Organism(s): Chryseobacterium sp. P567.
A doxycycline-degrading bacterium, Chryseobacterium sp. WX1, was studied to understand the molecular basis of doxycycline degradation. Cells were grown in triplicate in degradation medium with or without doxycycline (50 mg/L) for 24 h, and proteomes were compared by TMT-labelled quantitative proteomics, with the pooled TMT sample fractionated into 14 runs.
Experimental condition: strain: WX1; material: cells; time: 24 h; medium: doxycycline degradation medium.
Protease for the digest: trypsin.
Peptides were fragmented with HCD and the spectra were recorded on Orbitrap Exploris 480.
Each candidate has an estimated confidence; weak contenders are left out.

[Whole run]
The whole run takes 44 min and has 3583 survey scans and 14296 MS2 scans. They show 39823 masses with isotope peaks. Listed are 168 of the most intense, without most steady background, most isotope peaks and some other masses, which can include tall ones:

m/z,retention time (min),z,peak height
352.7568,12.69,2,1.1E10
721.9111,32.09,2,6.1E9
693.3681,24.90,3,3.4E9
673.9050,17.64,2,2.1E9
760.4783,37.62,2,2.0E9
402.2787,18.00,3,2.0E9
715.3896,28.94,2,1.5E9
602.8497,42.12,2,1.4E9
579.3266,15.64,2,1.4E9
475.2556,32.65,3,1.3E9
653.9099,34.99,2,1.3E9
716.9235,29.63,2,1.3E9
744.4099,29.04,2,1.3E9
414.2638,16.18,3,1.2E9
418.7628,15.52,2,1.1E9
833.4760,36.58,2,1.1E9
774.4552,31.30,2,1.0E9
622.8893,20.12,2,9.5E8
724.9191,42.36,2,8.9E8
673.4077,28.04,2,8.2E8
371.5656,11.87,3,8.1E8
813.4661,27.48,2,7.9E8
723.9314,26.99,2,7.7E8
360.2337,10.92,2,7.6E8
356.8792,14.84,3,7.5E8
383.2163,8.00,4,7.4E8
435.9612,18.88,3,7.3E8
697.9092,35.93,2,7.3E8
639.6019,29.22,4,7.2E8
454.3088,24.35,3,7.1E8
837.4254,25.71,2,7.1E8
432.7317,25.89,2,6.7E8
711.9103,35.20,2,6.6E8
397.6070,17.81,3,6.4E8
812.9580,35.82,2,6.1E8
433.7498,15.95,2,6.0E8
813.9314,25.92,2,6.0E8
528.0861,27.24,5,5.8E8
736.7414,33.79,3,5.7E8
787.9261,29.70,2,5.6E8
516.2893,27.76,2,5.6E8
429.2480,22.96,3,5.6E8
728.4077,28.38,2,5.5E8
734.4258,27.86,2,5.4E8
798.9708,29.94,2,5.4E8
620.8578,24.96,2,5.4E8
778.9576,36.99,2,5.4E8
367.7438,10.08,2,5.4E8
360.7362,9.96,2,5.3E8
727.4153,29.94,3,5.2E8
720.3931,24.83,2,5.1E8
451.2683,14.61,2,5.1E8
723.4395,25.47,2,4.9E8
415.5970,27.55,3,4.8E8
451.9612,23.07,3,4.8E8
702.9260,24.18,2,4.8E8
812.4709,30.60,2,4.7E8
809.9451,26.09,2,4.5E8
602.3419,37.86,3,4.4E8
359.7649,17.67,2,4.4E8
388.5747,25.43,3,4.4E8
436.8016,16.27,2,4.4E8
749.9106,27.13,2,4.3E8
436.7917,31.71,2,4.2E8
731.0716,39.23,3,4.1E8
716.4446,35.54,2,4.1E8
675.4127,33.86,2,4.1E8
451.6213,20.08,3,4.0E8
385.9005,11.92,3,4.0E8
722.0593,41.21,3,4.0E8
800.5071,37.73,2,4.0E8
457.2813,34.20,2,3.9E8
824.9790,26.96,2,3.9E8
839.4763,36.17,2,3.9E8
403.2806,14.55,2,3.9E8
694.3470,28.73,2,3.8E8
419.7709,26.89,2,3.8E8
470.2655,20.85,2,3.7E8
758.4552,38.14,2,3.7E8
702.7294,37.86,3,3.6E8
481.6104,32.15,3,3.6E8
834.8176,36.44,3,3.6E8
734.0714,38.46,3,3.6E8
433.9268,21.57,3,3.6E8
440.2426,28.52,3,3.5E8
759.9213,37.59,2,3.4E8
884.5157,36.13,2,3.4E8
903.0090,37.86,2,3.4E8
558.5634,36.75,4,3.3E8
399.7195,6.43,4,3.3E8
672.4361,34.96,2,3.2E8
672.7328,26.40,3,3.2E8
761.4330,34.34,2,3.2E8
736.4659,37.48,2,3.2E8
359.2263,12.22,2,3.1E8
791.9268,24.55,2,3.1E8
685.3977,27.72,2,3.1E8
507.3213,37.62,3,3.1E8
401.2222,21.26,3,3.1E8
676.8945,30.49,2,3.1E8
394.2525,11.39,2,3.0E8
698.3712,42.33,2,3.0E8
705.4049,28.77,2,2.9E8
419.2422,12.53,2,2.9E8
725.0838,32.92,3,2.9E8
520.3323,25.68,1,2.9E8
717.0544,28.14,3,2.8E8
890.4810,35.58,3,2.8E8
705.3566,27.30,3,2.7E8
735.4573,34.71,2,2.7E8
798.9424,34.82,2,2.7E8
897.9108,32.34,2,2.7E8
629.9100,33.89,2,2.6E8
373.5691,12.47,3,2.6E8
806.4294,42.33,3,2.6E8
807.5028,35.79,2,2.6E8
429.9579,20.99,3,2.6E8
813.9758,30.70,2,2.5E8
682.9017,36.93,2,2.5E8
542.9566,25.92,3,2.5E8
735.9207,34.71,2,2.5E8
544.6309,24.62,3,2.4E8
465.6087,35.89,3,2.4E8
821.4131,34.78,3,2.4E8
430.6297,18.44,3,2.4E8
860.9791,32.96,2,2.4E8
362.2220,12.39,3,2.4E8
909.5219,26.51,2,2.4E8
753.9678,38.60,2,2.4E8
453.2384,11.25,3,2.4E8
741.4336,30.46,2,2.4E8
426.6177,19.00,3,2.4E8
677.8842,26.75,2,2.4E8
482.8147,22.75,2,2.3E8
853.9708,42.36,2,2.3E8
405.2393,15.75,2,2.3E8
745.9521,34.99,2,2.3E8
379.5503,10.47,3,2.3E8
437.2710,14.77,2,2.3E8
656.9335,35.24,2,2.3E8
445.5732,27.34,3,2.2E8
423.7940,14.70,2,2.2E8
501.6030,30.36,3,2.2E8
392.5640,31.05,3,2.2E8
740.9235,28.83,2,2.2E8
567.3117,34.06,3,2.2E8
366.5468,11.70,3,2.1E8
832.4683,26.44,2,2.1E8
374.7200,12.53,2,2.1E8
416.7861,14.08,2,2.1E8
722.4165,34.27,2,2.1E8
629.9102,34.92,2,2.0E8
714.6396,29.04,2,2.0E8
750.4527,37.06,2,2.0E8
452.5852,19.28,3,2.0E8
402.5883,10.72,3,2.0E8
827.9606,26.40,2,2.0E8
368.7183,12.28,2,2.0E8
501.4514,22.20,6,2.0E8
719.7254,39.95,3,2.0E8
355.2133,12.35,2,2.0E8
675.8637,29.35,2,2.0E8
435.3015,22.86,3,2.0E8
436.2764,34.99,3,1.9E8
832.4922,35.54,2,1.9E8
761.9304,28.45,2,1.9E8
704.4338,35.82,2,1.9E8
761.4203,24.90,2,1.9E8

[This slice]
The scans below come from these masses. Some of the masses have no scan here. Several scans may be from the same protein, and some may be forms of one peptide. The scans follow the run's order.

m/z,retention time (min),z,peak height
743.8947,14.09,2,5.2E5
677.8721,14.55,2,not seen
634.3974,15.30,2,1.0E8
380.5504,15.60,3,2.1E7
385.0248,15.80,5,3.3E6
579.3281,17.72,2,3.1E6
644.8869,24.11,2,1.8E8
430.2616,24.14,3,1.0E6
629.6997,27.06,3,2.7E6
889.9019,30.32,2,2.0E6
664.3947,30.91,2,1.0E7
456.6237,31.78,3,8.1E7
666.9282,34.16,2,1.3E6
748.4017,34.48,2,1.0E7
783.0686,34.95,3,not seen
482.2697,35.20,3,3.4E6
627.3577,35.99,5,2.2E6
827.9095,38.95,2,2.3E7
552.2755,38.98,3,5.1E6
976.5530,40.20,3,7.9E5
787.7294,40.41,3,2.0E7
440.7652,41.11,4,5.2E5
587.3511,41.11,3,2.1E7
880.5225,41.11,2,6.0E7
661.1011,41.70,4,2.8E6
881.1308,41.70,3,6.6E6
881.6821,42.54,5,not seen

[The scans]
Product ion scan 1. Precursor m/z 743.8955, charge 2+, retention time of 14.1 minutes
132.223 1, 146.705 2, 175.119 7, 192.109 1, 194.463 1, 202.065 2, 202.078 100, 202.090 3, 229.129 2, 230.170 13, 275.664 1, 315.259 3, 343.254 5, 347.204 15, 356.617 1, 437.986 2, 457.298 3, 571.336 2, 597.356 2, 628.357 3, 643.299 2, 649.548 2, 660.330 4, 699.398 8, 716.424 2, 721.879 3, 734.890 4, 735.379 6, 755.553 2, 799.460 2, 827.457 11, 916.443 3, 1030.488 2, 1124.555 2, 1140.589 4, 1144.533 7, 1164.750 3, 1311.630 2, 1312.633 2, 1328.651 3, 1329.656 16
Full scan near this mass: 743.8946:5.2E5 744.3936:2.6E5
What each peak is: 175.119 is y1, 347.204 is y3, 660.330 is y6, 916.443 is y9, 1030.488 is y10, 1144.533 is y11, 343.254 is b1, 457.298 is b2, 571.336 is b3, 628.357 is b4, 699.398 is b5, 827.457 is b6, 1140.589 is b9, 229.129 is y2-NH3, 643.299 is y6-NH3, 315.259 is a1, 799.460 is a6, 734.890 is precursor-H2O++, 735.379 is precursor-NH3++, 230.170 is whole tag
Top hit: [TMT6plex]-LNNGAQPTDTAR
Conf.: 0.99

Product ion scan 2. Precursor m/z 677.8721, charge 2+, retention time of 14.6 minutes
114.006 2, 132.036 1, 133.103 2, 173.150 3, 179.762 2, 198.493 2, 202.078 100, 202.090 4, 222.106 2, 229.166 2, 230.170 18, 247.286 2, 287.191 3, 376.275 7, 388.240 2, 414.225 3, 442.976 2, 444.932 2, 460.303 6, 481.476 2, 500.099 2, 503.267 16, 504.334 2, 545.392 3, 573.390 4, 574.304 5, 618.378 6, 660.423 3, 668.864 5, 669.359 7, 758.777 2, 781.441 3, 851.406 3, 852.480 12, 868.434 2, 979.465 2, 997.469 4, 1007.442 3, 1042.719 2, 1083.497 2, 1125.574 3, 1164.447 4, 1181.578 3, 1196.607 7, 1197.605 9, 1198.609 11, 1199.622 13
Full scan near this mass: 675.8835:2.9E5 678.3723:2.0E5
What each peak is: 376.275 is y1, 504.334 is y2, 618.378 is y3, 781.441 is y4, 852.480 is y5, 388.240 is b2, 503.267 is b3, 574.304 is b4, 851.406 is b6, 979.465 is b7, 668.864 is precursor-H2O++, 669.359 is precursor-NH3++, 230.170 is whole tag
Top hit: [TMT6plex]-ASDAYNQK[TMT6plex]
Conf.: 0.50
Other candidates: [TMT6plex]-GTDAYNQK[TMT6plex] 0.40
Another sequence also explains some of the peaks.

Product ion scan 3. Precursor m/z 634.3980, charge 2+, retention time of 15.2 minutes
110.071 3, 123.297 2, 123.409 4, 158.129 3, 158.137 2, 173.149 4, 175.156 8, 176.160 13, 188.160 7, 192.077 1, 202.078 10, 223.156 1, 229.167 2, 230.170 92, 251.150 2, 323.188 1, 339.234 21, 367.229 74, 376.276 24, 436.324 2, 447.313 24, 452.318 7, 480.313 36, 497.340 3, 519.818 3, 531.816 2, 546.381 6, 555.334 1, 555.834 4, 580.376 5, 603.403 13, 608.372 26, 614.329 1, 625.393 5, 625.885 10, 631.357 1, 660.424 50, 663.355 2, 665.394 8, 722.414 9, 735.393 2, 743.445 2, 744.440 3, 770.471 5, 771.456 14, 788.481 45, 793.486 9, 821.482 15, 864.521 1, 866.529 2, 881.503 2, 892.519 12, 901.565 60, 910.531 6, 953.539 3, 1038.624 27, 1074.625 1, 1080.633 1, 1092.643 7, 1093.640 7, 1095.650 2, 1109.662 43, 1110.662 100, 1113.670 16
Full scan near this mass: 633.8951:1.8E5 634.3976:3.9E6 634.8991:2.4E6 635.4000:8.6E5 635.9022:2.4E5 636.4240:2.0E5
What each peak is: 376.276 is y1, 447.313 is y2, 546.381 is y3, 603.403 is y4, 660.424 is y5, 788.481 is y6, 901.565 is y7, 367.229 is b1, 480.313 is b2, 608.372 is b3, 665.394 is b4, 722.414 is b5, 821.482 is b6, 892.519 is b7, 771.456 is y6-NH3, 339.234 is a1, 452.318 is a2, 580.376 is a3, 793.486 is a6, 864.521 is a7, 625.393 is precursor-H2O++, 625.885 is precursor-NH3++, 110.071 is imm H, 230.170 is whole tag
Top hit: [TMT6plex]-HLQGGVAK[TMT6plex]
Conf.: 0.99

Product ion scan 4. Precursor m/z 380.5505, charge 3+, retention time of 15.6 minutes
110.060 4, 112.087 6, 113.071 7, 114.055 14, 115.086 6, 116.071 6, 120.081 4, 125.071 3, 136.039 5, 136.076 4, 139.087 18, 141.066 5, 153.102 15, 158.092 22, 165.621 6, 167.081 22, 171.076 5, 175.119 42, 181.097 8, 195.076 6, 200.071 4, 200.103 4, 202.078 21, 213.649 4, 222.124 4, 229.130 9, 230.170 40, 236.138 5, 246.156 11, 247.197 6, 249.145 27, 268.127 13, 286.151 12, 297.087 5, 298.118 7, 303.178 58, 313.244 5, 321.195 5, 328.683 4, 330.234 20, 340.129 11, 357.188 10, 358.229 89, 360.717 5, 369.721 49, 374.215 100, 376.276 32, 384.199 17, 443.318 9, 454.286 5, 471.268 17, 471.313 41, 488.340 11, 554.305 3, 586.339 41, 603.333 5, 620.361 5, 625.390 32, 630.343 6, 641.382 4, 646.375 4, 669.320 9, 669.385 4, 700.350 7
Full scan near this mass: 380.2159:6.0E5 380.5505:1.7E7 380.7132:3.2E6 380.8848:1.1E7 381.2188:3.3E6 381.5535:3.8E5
What each peak is: 175.119 is y1, 246.156 is y2, 303.178 is y3, 374.215 is y4, 471.268 is y5, 236.138 is y5++, 554.305 is y6, 358.229 is b1, 471.313 is b2, 586.339 is b3, 158.092 is y1-NH3, 229.130 is y2-NH3, 286.151 is y3-NH3, 357.188 is y4-NH3, 454.286 is b2-NH3, 330.234 is a1, 443.318 is a2, 153.102 is int. T[Dehydrated]P-CO, 181.097 is int. T[Dehydrated]P, 200.103 is int. AGA, 112.087 is imm R-NH3, 230.170 is whole tag
Top hit: [TMT6plex]-QLDT[Dehydrated]PAGAR
Conf.: 0.90

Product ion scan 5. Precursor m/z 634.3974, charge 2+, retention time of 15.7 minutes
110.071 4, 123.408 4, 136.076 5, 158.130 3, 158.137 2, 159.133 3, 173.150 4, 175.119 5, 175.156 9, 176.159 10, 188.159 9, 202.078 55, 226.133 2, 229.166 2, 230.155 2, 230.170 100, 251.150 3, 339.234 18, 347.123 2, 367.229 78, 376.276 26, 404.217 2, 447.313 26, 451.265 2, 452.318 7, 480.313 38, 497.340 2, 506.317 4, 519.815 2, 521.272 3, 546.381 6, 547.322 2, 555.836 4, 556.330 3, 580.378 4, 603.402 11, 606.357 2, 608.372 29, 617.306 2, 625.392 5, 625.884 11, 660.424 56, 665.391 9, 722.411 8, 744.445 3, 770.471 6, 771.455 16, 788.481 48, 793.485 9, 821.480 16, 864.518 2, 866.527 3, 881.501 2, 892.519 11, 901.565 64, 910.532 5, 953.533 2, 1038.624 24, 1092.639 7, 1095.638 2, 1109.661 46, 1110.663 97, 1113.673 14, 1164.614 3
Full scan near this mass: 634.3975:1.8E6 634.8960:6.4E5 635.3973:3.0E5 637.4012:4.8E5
Same precursor as scan 3. Shared peaks include scan 3's b7, y1, y2, y3, y4, y5, y6 and y7.
What each peak is: 376.276 is y1, 447.313 is y2, 546.381 is y3, 603.402 is y4, 660.424 is y5, 788.481 is y6, 901.565 is y7, 367.229 is b1, 480.313 is b2, 608.372 is b3, 665.391 is b4, 722.411 is b5, 821.480 is b6, 892.519 is b7, 771.455 is y6-NH3, 339.234 is a1, 452.318 is a2, 580.378 is a3, 793.485 is a6, 625.392 is precursor-H2O++, 625.884 is precursor-NH3++, 110.071 is imm H, 230.170 is whole tag
Top hit: [TMT6plex]-HLQGGVAK[TMT6plex]
Conf.: 0.99

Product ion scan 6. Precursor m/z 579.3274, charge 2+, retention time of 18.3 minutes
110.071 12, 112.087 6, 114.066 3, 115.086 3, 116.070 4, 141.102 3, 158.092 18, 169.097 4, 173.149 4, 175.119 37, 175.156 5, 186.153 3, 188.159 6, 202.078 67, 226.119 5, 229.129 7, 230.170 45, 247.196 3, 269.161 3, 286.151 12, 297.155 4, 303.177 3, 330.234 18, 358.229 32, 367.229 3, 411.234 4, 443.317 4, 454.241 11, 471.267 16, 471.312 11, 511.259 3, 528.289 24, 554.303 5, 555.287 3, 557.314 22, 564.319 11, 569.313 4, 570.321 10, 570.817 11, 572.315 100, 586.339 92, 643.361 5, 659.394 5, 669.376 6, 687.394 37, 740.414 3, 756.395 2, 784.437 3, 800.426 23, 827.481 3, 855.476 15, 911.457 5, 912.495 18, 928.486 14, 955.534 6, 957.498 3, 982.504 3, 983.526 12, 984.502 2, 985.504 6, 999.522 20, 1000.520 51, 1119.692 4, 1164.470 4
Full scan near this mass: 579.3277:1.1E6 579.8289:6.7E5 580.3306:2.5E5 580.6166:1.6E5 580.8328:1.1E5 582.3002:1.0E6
Against scan 4, this peptide measures about 18.01 Da heavier. Shared peaks include scan 4's b1, b2, b3, y1, y3 and y5. Shifted by that mass: scan 4's y6 to 572.315.
What each peak is: 175.119 is y1, 303.177 is y3, 471.267 is y5, 572.315 is y6, 800.426 is y8, 358.229 is b1, 471.312 is b2, 586.339 is b3, 784.437 is b5, 855.476 is b6, 912.495 is b7, 983.526 is b8, 158.092 is y1-NH3, 229.129 is y2-NH3, 286.151 is y3-NH3, 454.241 is y5-NH3, 554.303 is y6-H2O, 555.287 is y6-NH3, 569.313 is b3-NH3, 669.376 is b4-H2O, 330.234 is a1, 443.317 is a2, 827.481 is a6, 955.534 is a8, 570.321 is precursor-H2O++, 570.817 is precursor-NH3++, 141.102 is int. PA-CO, 169.097 is int. PA, 226.119 is int. PAG, 297.155 is int. PAGA, 112.087 is imm R-NH3, 230.170 is whole tag
Top hit: [TMT6plex]-QLDTPAGAR
Conf.: 0.99

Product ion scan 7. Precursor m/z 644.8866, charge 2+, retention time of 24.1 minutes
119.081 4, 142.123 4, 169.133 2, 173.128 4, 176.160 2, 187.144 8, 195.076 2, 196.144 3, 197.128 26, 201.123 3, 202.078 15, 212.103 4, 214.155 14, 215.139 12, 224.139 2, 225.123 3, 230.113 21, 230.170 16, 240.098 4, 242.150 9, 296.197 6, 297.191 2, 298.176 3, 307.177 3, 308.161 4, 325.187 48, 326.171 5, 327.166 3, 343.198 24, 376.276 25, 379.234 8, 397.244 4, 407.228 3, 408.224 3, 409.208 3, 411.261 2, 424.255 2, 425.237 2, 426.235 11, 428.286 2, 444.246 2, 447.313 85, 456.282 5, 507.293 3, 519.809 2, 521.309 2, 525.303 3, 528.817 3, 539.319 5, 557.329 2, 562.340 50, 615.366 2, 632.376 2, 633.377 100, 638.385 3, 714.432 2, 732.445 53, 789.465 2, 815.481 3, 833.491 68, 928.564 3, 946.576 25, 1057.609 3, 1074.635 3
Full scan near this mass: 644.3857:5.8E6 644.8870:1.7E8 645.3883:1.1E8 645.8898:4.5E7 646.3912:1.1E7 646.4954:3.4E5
What each peak is: 376.276 is y1, 447.313 is y2, 562.340 is y3, 633.377 is y4, 732.445 is y5, 833.491 is y6, 946.576 is y7, 1074.635 is y8, 215.139 is b2, 343.198 is b3, 456.282 is b4, 557.329 is b5, 615.366 is y4-H2O, 714.432 is y5-H2O, 815.481 is y6-H2O, 928.564 is y7-H2O, 1057.609 is y8-NH3, 528.817 is y8-H2O++, 197.128 is b2-H2O, 325.187 is b3-H2O, 326.171 is b3-NH3, 539.319 is b5-H2O, 638.385 is b6-H2O, 187.144 is a2, 428.286 is a4, 173.128 is int. TV-CO, 201.123 is int. TV, 212.103 is int. TQ-H2O, 214.155 is int. QL-CO, 230.113 is int. TQ, 242.150 is int. QL, 444.246 is int. TQLT, 230.170 is whole tag
Top hit: LTQLTVADAK[TMT6plex]
Conf.: 0.99

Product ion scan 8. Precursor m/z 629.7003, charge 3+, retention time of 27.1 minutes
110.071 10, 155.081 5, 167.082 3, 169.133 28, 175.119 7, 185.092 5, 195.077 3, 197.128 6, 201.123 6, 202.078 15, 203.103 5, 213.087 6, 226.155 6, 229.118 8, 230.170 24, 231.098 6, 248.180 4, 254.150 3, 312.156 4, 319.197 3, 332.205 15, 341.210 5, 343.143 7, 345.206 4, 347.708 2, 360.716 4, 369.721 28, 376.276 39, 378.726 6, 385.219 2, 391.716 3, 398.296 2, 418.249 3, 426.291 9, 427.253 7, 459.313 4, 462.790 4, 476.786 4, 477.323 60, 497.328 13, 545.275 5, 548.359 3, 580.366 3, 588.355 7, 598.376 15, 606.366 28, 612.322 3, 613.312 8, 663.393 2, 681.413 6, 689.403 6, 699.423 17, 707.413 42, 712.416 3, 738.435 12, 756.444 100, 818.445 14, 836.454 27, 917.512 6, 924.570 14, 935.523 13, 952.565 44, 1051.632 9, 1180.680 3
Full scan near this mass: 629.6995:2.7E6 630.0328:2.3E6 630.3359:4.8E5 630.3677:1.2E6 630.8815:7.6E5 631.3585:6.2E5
What each peak is: 376.276 is y1, 477.323 is y2, 606.366 is y3, 707.413 is y4, 836.454 is y5, 935.523 is y6, 426.291 is b2, 497.328 is b3, 598.376 is b4, 699.423 is b5, 756.444 is b6, 952.565 is b8, 1051.632 is b9, 1180.680 is b10, 459.313 is y2-H2O, 588.355 is y3-H2O, 689.403 is y4-H2O, 345.206 is y4-H2O++, 818.445 is y5-H2O, 917.512 is y6-H2O, 580.366 is b4-H2O, 681.413 is b5-H2O, 738.435 is b6-H2O, 398.296 is a2, 924.570 is a8, 155.081 is int. GP, 169.133 is int. PV-CO, 185.092 is int. TT-H2O, 197.128 is int. PV, 201.123 is int. VE-CO, 203.103 is int. TT, 213.087 is int. ET-H2O, 229.118 is int. VE, 231.098 is int. ET, 254.150 is int. GPV, 230.170 is whole tag
Top hit: [TMT6plex]-PVATTGPVVETETK[TMT6plex]
Conf.: 0.99

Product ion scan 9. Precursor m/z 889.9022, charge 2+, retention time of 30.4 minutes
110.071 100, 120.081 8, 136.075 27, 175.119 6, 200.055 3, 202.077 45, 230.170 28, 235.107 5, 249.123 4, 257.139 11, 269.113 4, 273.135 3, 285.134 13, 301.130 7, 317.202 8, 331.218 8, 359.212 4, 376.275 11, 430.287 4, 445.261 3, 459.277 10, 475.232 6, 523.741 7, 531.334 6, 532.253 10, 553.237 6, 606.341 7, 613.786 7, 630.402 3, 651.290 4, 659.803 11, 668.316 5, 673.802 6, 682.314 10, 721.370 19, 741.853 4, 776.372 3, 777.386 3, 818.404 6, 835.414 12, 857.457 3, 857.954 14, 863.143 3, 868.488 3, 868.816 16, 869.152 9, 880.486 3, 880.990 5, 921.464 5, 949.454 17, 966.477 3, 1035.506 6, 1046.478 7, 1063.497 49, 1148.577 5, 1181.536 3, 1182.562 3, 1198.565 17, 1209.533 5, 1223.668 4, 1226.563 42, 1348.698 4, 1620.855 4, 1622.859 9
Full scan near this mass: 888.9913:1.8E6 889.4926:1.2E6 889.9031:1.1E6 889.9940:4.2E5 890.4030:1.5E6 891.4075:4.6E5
What each peak is: 269.113 is y2, 553.237 is y4, 331.218 is b1, 459.277 is b2, 606.341 is b3, 721.370 is b4, 835.414 is b5, 949.454 is b6, 1063.497 is b7, 1226.563 is b8, 682.314 is b9++, 1046.478 is b7-NH3, 1209.533 is b8-NH3, 673.802 is b9-NH3++, 921.464 is a6, 1035.506 is a7, 1198.565 is a8, 235.107 is int. FS, 257.139 is int. HF-CO, 273.135 is int. YH-CO, 285.134 is int. HF, 301.130 is int. YH, 110.071 is imm H, 120.081 is imm F, 136.075 is imm Y, 230.170 is whole tag
Top hit: [TMT6plex]-TQFDNNNYHFSY
Conf.: 0.99

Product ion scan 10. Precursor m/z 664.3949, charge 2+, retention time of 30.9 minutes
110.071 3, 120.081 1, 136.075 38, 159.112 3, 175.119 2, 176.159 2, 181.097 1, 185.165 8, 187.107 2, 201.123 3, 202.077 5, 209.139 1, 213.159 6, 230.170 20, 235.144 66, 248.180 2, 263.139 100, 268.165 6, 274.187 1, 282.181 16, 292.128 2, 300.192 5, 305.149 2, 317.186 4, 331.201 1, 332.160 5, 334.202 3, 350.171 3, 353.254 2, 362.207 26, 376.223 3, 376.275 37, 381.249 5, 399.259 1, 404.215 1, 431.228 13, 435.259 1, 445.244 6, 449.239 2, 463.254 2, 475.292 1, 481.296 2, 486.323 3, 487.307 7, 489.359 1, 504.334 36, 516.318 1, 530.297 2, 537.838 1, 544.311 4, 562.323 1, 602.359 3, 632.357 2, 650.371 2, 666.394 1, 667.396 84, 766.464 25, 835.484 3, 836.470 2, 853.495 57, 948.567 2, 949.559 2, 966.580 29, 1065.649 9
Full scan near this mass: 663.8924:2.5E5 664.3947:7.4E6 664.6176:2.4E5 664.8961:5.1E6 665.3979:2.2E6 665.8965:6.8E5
What each peak is: 376.275 is y1, 504.334 is y2, 667.396 is y3, 766.464 is y4, 853.495 is y5, 966.580 is y6, 1065.649 is y7, 263.139 is b2, 362.207 is b3, 475.292 is b4, 562.323 is b5, 486.323 is y2-H2O, 487.307 is y2-NH3, 650.371 is y3-NH3, 835.484 is y5-H2O, 836.470 is y5-NH3, 948.567 is y6-H2O, 949.559 is y6-NH3, 544.311 is b5-H2O, 235.144 is a2, 159.112 is int. SV-CO, 185.165 is int. VL-CO, 187.107 is int. SV, 201.123 is int. LS, 213.159 is int. VL, 282.181 is int. VLS-H2O, 292.128 is int. YQ, 300.192 is int. VLS, 332.160 is int. SVY-H2O, 350.171 is int. SVY, 376.223 is int. YVL, 399.259 is int. VLSV, 463.254 is int. YVLS, 136.075 is imm Y, 230.170 is whole tag
Top hit: VYVLSVYQK[TMT6plex]
Conf.: 0.99

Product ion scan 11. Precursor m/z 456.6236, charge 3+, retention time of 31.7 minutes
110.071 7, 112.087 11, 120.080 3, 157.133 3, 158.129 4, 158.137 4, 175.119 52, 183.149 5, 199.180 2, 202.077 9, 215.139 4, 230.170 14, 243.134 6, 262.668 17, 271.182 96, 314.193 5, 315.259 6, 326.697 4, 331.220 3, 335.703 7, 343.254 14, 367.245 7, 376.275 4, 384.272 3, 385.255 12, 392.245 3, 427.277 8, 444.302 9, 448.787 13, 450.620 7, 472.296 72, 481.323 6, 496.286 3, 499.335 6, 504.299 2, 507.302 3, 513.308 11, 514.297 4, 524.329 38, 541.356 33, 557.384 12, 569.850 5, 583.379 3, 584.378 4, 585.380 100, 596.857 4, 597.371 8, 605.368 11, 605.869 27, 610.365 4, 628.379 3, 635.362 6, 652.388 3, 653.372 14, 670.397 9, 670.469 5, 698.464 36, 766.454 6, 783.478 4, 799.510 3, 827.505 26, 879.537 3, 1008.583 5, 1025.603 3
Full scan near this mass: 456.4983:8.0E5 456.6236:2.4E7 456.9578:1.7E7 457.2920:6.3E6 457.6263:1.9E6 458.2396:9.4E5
What each peak is: 175.119 is y1, 331.220 is y2, 444.302 is y3, 541.356 is y4, 271.182 is y4++, 670.397 is y5, 335.703 is y5++, 783.478 is y6, 392.245 is y6++, 448.787 is y7++, 1025.603 is y8, 513.308 is y8++, 343.254 is b1, 472.296 is b2, 585.380 is b3, 698.464 is b4, 827.505 is b5, 597.371 is b8++, 314.193 is y2-NH3, 427.277 is y3-NH3, 524.329 is y4-NH3, 262.668 is y4-NH3++, 652.388 is y5-H2O, 653.372 is y5-NH3, 326.697 is y5-H2O++, 766.454 is y6-NH3, 879.537 is y7-NH3, 1008.583 is y8-NH3, 504.299 is y8-H2O++, 315.259 is a1, 557.384 is a3, 670.469 is a4, 799.510 is a5, 450.620 is precursor-H2O+++, 215.139 is int. EL-CO, 243.134 is int. EL, 367.245 is int. PIR, 496.286 is int. EPIR, 112.087 is imm R-NH3, 230.170 is whole tag
Top hit: [TMT6plex]-IELIEPIRR
Conf.: 0.99

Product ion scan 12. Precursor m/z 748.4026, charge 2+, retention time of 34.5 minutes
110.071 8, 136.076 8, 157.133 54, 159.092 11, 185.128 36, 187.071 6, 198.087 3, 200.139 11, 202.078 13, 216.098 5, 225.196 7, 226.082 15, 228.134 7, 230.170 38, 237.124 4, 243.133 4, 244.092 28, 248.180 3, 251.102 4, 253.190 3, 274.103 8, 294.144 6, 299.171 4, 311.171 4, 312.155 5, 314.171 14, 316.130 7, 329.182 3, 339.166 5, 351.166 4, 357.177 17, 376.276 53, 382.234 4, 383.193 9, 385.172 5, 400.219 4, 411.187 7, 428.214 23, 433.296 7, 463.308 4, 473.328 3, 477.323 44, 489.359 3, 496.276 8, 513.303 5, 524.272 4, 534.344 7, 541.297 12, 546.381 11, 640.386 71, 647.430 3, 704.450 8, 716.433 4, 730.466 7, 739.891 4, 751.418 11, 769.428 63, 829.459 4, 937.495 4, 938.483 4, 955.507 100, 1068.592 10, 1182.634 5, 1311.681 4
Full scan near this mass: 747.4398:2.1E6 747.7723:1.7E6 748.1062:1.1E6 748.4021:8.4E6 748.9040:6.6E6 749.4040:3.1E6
What each peak is: 376.276 is y1, 477.323 is y2, 640.386 is y3, 769.428 is y4, 955.507 is y5, 1068.592 is y6, 1182.634 is y7, 1311.681 is y8, 185.128 is b2, 314.171 is b3, 428.214 is b4, 541.297 is b5, 751.418 is y4-H2O, 937.495 is y5-H2O, 938.483 is y5-NH3, 411.187 is b4-NH3, 524.272 is b5-NH3, 157.133 is a2, 400.219 is a4, 513.303 is a5, 739.891 is precursor-NH3++, 200.139 is int. NI-CO, 216.098 is int. EN-CO, 226.082 is int. EN-H2O, 228.134 is int. NI, 243.133 is int. IE, 244.092 is int. EN, 316.130 is int. WE, 339.166 is int. IEN-H2O, 357.177 is int. IEN, 136.076 is imm Y, 159.092 is imm W, 230.170 is whole tag
Top hit: AIENIWEYTK[TMT6plex]
Conf.: 0.99

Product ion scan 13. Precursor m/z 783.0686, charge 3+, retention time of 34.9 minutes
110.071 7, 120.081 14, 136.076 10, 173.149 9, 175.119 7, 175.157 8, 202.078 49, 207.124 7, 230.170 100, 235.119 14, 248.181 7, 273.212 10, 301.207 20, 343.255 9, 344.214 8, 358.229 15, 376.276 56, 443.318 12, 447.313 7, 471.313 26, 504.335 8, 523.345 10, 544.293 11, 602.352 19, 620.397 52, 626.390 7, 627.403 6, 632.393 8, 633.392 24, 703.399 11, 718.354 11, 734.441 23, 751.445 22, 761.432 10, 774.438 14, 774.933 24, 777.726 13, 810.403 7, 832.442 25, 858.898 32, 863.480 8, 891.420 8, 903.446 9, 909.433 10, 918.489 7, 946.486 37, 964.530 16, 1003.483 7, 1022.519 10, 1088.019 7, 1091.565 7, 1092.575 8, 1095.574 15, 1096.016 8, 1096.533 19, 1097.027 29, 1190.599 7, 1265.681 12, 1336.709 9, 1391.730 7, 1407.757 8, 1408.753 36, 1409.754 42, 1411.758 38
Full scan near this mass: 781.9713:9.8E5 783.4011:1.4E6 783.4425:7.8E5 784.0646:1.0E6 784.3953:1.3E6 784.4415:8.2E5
What each peak is: 376.276 is y1, 504.335 is y2, 632.393 is y3, 1091.565 is y7, 909.433 is b6, 1022.519 is b7, 891.420 is b6-H2O, 110.071 is imm H, 230.170 is whole tag, 1092.575 is y7 13C
Top hit: [TMT6plex]-STWMSSLPHSWADQQK[TMT6plex]
Conf.: 0.70
Other candidates: something else 0.30

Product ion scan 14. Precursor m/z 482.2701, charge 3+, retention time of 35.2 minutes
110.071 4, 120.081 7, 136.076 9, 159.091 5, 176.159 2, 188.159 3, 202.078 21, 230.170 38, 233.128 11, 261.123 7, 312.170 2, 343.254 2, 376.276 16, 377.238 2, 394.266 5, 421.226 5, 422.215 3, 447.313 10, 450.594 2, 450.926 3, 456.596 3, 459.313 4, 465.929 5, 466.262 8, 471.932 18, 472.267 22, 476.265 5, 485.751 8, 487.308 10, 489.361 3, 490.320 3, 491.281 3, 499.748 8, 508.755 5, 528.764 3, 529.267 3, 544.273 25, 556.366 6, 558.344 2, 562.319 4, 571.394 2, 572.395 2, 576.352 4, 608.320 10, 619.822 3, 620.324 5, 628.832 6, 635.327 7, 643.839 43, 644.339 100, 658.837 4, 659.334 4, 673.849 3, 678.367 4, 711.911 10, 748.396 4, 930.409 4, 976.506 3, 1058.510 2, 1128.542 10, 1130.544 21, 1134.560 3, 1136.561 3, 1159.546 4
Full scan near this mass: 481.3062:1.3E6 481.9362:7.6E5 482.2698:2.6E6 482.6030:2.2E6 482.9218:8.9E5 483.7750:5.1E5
What each peak is: 376.276 is y1, 447.313 is y2, 377.238 is b1, 491.281 is b2, 562.319 is b3, 748.396 is b4, 476.265 is precursor-H2O+++, 120.081 is imm F, 159.091 is imm W, 230.170 is whole tag
Top hit: [TMT6plex]-FNAWVEAK[TMT6plex] + a sodium ion in place of a proton (+21.982 Da) (site open)
Conf.: 0.40
Other candidates: something else 0.60

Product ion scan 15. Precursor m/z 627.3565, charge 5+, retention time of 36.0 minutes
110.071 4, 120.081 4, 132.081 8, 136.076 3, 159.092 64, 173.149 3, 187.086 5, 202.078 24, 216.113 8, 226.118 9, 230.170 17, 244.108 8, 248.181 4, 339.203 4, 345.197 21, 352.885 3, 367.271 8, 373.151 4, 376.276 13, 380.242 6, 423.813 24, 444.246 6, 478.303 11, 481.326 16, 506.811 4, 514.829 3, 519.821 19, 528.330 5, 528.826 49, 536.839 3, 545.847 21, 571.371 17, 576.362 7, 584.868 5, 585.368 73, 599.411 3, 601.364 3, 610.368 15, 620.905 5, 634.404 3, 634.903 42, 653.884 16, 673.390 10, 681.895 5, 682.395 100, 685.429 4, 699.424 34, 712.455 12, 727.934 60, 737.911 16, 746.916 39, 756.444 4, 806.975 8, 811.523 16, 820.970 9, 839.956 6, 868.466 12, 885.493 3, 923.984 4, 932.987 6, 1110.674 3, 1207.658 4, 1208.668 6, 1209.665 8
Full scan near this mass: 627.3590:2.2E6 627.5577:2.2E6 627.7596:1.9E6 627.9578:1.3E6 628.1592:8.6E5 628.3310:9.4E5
What each peak is: 376.276 is y1, 367.271 is y2++, 423.813 is y3++, 481.326 is y4++, 545.847 is y5++, 610.368 is y6++, 653.884 is y7++, 682.395 is y8++, 746.916 is y9++, 839.956 is y10++, 868.466 is y11++, 932.987 is y12++, 345.197 is b1, 380.242 is b3++, 478.303 is b5++, 528.826 is b6++, 585.368 is b7++, 634.903 is b8++, 699.424 is b9++, 727.934 is b10++, 820.970 is b11++, 885.493 is b12++, 536.839 is y5-H2O++, 601.364 is y6-H2O++, 673.390 is y8-H2O++, 737.911 is y9-H2O++, 923.984 is y12-H2O++, 519.821 is b6-H2O++, 576.362 is b7-H2O++, 216.113 is int. GW-CO, 244.108 is int. GW, 373.151 is int. EGW, 159.092 is imm W, 230.170 is whole tag
Top hit: [TMT6plex]-N[Deamidated]GK[TMT6plex]PVTIVEGWEGSEEDLK[TMT6plex]K[TMT6plex]
Conf.: 0.99

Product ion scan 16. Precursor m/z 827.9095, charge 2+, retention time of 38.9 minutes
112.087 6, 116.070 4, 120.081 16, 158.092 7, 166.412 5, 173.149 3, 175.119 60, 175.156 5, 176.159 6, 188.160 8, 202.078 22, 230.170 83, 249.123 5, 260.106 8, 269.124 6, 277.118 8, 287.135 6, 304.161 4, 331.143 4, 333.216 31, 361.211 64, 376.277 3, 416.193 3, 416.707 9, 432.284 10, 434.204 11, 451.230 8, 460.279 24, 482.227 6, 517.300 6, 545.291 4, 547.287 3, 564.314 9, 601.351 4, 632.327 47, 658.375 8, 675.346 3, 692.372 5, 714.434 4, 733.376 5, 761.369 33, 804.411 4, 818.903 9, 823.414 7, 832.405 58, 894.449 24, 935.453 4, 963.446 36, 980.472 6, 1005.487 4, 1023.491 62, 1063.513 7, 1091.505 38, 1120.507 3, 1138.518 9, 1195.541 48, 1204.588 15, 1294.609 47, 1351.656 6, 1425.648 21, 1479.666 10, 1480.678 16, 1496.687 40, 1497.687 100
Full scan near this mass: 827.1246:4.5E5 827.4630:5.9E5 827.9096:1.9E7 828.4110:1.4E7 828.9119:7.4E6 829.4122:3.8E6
What each peak is: 175.119 is y1, 304.161 is y2, 451.230 is y3, 564.314 is y4, 692.372 is y5, 823.414 is y6, 894.449 is y7, 1023.491 is y8, 1138.518 is y9, 1195.541 is y10, 1294.609 is y11, 361.211 is b1, 460.279 is b2, 517.300 is b3, 632.327 is b4, 761.369 is b5, 832.405 is b6, 963.446 is b7, 1091.505 is b8, 1204.588 is b9, 1351.656 is b10, 158.092 is y1-NH3, 287.135 is y2-NH3, 434.204 is y3-NH3, 547.287 is y4-NH3, 675.346 is y5-NH3, 1005.487 is y8-H2O, 1120.507 is y9-H2O, 333.216 is a1, 432.284 is a2, 733.376 is a5, 804.411 is a6, 935.453 is a7, 1063.513 is a8, 818.903 is precursor-H2O++, 249.123 is int. FE-CO, 260.106 is int. MQ, 277.118 is int. FE, 331.143 is int. AMQ, 112.087 is imm R-NH3, 120.081 is imm F, 230.170 is whole tag
Top hit: [TMT6plex]-MVGDEAMQLFER
Conf.: 0.99

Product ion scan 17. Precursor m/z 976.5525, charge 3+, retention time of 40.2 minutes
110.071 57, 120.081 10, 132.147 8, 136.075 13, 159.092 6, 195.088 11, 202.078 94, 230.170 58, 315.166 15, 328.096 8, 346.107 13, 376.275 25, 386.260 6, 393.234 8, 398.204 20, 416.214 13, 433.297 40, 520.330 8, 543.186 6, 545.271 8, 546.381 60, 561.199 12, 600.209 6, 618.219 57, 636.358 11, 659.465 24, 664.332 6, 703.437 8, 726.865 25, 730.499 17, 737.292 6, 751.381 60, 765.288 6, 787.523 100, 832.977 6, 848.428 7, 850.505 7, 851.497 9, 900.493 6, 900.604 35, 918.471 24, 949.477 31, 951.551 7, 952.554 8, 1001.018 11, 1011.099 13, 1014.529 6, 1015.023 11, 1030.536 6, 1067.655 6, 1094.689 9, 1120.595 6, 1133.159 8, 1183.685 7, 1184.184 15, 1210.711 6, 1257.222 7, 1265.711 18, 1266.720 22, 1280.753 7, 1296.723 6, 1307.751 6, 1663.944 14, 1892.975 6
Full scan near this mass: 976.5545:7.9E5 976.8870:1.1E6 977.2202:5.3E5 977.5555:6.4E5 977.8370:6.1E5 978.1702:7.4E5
What each peak is: 376.275 is y1, 433.297 is y2, 546.381 is y3, 659.465 is y4, 730.499 is y5, 787.523 is y6, 900.604 is y7, 1094.689 is y9, 1280.753 is y11, 315.166 is b3, 416.214 is b4, 664.332 is b6, 1265.711 is b9, 1014.529 is b17++, 398.204 is b4-H2O, 545.271 is b5-H2O, 195.088 is int. GH, 703.437 is int. TMIK[TMT6plex], 110.071 is imm H, 120.081 is imm F, 230.170 is whole tag, 1015.023 is b17++ 13C, 1266.720 is b9 13C
Top hit: SNITFTMIK[TMT6plex]PDAVADGHIGAILGK[TMT6plex]
Conf.: 0.99

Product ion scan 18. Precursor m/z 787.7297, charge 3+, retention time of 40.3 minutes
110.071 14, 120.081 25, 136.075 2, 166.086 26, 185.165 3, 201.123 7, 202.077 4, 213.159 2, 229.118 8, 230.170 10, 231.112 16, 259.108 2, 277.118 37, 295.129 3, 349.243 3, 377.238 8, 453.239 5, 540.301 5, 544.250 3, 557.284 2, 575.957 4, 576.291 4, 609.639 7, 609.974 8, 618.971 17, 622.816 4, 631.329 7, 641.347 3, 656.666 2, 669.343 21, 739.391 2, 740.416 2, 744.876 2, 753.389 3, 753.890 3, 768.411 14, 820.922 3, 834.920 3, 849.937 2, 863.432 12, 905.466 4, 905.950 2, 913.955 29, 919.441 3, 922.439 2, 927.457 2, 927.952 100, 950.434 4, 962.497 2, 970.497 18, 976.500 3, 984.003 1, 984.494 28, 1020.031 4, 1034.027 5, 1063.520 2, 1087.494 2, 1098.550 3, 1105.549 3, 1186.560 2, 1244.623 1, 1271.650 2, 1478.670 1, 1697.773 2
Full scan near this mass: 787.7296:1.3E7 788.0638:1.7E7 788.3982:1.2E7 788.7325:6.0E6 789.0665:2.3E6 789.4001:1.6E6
What each peak is: 166.086 is y1, 295.129 is y2, 377.238 is b1, 540.301 is b2, 669.343 is b3, 768.411 is b4, 905.466 is b5, 453.239 is b5++, 976.500 is b6, 1105.549 is b7, 631.329 is b8++, 753.389 is b10++, 834.920 is b11++, 863.432 is b12++, 927.952 is b13++, 984.494 is b14++, 1034.027 is b15++, 1098.550 is b16++, 277.118 is y2-H2O, 1244.623 is b8-NH3, 622.816 is b8-NH3++, 744.876 is b10-NH3++, 919.441 is b13-NH3++, 349.243 is a1, 641.347 is a3, 740.416 is a4, 185.165 is int. LV-CO, 201.123 is int. EV-CO, 213.159 is int. LV, 229.118 is int. EV, 110.071 is imm H, 120.081 is imm F, 136.075 is imm Y, 230.170 is whole tag, 753.890 is b10++ 13C
Top hit: [TMT6plex]-FYEVHAERPFYGELVEF
Conf.: 0.99

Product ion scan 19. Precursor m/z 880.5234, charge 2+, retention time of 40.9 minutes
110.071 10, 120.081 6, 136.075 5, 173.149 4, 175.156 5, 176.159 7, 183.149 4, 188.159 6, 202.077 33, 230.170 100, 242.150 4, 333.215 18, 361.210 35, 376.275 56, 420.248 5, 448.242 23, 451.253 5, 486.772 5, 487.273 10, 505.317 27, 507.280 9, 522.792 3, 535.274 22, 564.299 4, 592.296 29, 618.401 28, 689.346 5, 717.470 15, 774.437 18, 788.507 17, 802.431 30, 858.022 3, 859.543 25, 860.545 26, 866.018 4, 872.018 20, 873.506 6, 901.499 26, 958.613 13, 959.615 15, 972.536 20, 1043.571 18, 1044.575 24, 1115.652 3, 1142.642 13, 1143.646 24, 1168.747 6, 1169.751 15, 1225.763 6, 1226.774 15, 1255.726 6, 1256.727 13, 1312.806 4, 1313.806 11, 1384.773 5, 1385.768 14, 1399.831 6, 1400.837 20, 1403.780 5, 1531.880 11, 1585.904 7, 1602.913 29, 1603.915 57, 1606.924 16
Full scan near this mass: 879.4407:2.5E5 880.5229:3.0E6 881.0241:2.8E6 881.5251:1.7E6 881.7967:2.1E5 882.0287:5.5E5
What each peak is: 376.275 is y1, 505.317 is y2, 618.401 is y3, 717.470 is y4, 788.507 is y5, 859.543 is y6, 958.613 is y7, 1168.747 is y9, 1225.763 is y10, 1312.806 is y11, 1399.831 is y12, 361.210 is b1, 448.242 is b2, 535.274 is b3, 592.296 is b4, 689.346 is b5, 802.431 is b6, 901.499 is b7, 972.536 is b8, 1043.571 is b9, 1142.642 is b10, 1255.726 is b11, 1384.773 is b12, 333.215 is a1, 420.248 is a2, 507.280 is a3, 564.299 is a4, 774.437 is a6, 873.506 is a7, 242.150 is int. VAA, 230.170 is whole tag, 860.545 is y6 13C, 959.615 is y7 13C
Top hit: [TMT6plex]-MSSGPIVAAVLEK[TMT6plex]
Conf.: 0.99

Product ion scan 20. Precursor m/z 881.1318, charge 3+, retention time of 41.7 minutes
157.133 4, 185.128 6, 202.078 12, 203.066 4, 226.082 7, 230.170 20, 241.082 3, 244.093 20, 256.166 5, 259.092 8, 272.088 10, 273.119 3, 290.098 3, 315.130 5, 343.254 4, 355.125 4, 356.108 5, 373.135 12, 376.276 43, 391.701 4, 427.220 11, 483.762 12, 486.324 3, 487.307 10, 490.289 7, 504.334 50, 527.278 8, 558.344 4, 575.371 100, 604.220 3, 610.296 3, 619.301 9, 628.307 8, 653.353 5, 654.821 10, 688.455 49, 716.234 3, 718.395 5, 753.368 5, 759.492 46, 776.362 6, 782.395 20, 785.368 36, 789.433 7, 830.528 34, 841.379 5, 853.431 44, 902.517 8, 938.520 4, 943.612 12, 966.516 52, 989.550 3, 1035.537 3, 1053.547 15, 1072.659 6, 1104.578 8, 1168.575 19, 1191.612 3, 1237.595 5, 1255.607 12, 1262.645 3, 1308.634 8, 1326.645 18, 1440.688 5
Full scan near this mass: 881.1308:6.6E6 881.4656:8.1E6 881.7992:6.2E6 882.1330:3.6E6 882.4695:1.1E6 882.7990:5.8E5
What each peak is: 376.276 is y1, 504.334 is y2, 575.371 is y3, 688.455 is y4, 759.492 is y5, 830.528 is y6, 943.612 is y7, 1072.659 is y8, 343.254 is b1, 490.289 is b2, 653.353 is b3, 782.395 is b4, 853.431 is b5, 966.516 is b6, 1053.547 is b7, 1168.575 is b8, 1255.607 is b9, 1326.645 is b10, 1440.688 is b11, 486.324 is y2-H2O, 487.307 is y2-NH3, 558.344 is y3-NH3, 718.395 is b4-CH4SO, 789.433 is b5-CH4SO, 902.517 is b6-CH4SO, 989.550 is b7-CH4SO, 1035.537 is b7-H2O, 1104.578 is b8-CH4SO, 1191.612 is b9-CH4SO, 1237.595 is b9-H2O, 1262.645 is b10-CH4SO, 1308.634 is b10-H2O, 938.520 is a6, 157.133 is int. AL-CO, 185.128 is int. AL, 203.066 is int. SN[Deamidated], 226.082 is int. NE-H2O, 241.082 is int. EE-H2O, 244.093 is int. NE, 256.166 is int. LAA, 259.092 is int. EE, 272.088 is int. SN[Deamidated]S-H2O, 273.119 is int. SAN, 290.098 is int. SN[Deamidated]S, 315.130 is int. ANE, 355.125 is int. NEE-H2O, 373.135 is int. NEE, 230.170 is whole tag
Top hit: [TMT6plex]-LM[Oxidation]YEALSN[Deamidated]SANEELAAIAQK[TMT6plex]
Conf.: 0.99

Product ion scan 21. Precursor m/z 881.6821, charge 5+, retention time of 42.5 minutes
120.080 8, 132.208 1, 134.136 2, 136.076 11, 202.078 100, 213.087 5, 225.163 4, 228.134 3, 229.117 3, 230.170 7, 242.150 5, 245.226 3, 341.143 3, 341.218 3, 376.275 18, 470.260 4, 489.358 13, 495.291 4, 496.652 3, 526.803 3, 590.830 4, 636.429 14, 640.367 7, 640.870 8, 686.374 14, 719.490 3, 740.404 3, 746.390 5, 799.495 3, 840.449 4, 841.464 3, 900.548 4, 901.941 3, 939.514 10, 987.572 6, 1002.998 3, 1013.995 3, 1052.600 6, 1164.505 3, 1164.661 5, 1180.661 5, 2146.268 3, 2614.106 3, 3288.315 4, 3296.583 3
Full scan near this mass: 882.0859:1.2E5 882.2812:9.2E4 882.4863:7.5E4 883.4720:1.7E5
What each peak is: 376.275 is y1, 489.358 is y2, 636.429 is y3, 799.495 is y4, 900.548 is y5, 987.572 is y6, 686.374 is b4, 840.449 is b6, 939.514 is b7, 1052.600 is b8, 1180.661 is b9, 228.134 is int. GGI, 341.143 is int. PEN, 341.218 is int. VLQ, 470.260 is int. LQVE, 495.291 is int. PGVLQ, 120.080 is imm F, 136.076 is imm Y, 230.170 is whole tag
Top hit: [TMT6plex]-EPVMPGVLQVEALAQTGGILVLASVPDPENYSTYFIK[TMT6plex]
Conf.: 0.90

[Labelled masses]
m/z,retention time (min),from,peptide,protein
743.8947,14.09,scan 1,[TMT6plex]-LNNGAQPTDTAR,rpsP
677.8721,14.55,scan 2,[TMT6plex]-ASDAYNQK[TMT6plex] (only a guess),-
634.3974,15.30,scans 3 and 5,[TMT6plex]-HLQGGVAK[TMT6plex],rpsP
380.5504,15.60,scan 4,[TMT6plex]-QLDT[Dehydrated]PAGAR,OmpA family protein (A0A411DK60)
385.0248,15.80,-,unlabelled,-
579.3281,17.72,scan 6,[TMT6plex]-QLDTPAGAR,OmpA family protein (A0A411DK60)
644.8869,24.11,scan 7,LTQLTVADAK[TMT6plex],ndk
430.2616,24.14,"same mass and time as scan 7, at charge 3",LTQLTVADAK[TMT6plex],ndk
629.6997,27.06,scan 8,[TMT6plex]-PVATTGPVVETETK[TMT6plex],OmpA family protein (A0A411DK60)
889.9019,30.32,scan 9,[TMT6plex]-TQFDNNNYHFSY,"Phospholipase C, phosphocholine-specific (A0A411DHY5)"
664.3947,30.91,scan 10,VYVLSVYQK[TMT6plex],paaI
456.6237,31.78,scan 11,[TMT6plex]-IELIEPIRR,fabZ
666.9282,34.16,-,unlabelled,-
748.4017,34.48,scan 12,AIENIWEYTK[TMT6plex],paaI
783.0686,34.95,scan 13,[TMT6plex]-STWMSSLPHSWADQQK[TMT6plex] (uncertain),"Phospholipase C, phosphocholine-specific (A0A411DHY5), if the peptide is right"
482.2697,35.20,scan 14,"[TMT6plex]-FNAWVEAK[TMT6plex] plus a sodium ion in place of a proton (+21.982 Da), site not determined (only a guess)","rpsP, if the peptide is right"
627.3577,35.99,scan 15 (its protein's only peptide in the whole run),[TMT6plex]-N[Deamidated]GK[TMT6plex]PVTIVEGWEGSEEDLK[TMT6plex]K[TMT6plex],Translation initiation factor (A0AAD0YSH2) (rests on one peptide)
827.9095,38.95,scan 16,[TMT6plex]-MVGDEAMQLFER,lpxK
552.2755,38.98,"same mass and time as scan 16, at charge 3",[TMT6plex]-MVGDEAMQLFER,lpxK
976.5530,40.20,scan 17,SNITFTMIK[TMT6plex]PDAVADGHIGAILGK[TMT6plex],ndk
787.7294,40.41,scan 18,[TMT6plex]-FYEVHAERPFYGELVEF,ndk
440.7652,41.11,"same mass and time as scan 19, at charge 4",[TMT6plex]-MSSGPIVAAVLEK[TMT6plex],ndk
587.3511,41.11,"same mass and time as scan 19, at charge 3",[TMT6plex]-MSSGPIVAAVLEK[TMT6plex],ndk
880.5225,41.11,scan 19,[TMT6plex]-MSSGPIVAAVLEK[TMT6plex],ndk
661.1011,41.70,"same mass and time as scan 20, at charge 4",[TMT6plex]-LM[Oxidation]YEALSN[Deamidated]SANEELAAIAQK[TMT6plex],paaI
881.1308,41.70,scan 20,[TMT6plex]-LM[Oxidation]YEALSN[Deamidated]SANEELAAIAQK[TMT6plex],paaI
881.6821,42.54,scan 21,[TMT6plex]-EPVMPGVLQVEALAQTGGILVLASVPDPENYSTYFIK[TMT6plex],fabZ

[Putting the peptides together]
- Scans 1, 3 and 5: 2 peptides of Small ribosomal subunit protein bS16 (rpsP, A0A411DJU2, Chryseobacterium indologenes). These scans cover residues 60-71 and 84-91 of its 188 residues. Scan 14 may belong here too.
- Scans 4, 6 and 8: 2 peptides of OmpA family protein (EU348_05925, A0A411DK60, Chryseobacterium indologenes). These scans cover residues 311-319 and 354-367 of its 479 residues.
- Scans 7, 17, 18 and 19: 4 peptides of Nucleoside diphosphate kinase (ndk, A0A0N0IW66, Chryseobacterium indologenes). These scans cover residues 2-25, 38-47 and 49-78 of its 138 residues.
- Scans 10, 12 and 20: 3 peptides of Phenylacetate-CoA oxygenase subunit PaaI (paaI, A0A411DSI0, Chryseobacterium indologenes). These scans cover residues 98-126 and 159-168 of its 249 residues.
- Scans 11 and 21: 2 peptides of Multifunctional fusion protein (fabZ, A0A411DJN2, Chryseobacterium indologenes). These scans cover residues 370-406 and 426-434 of its 465 residues.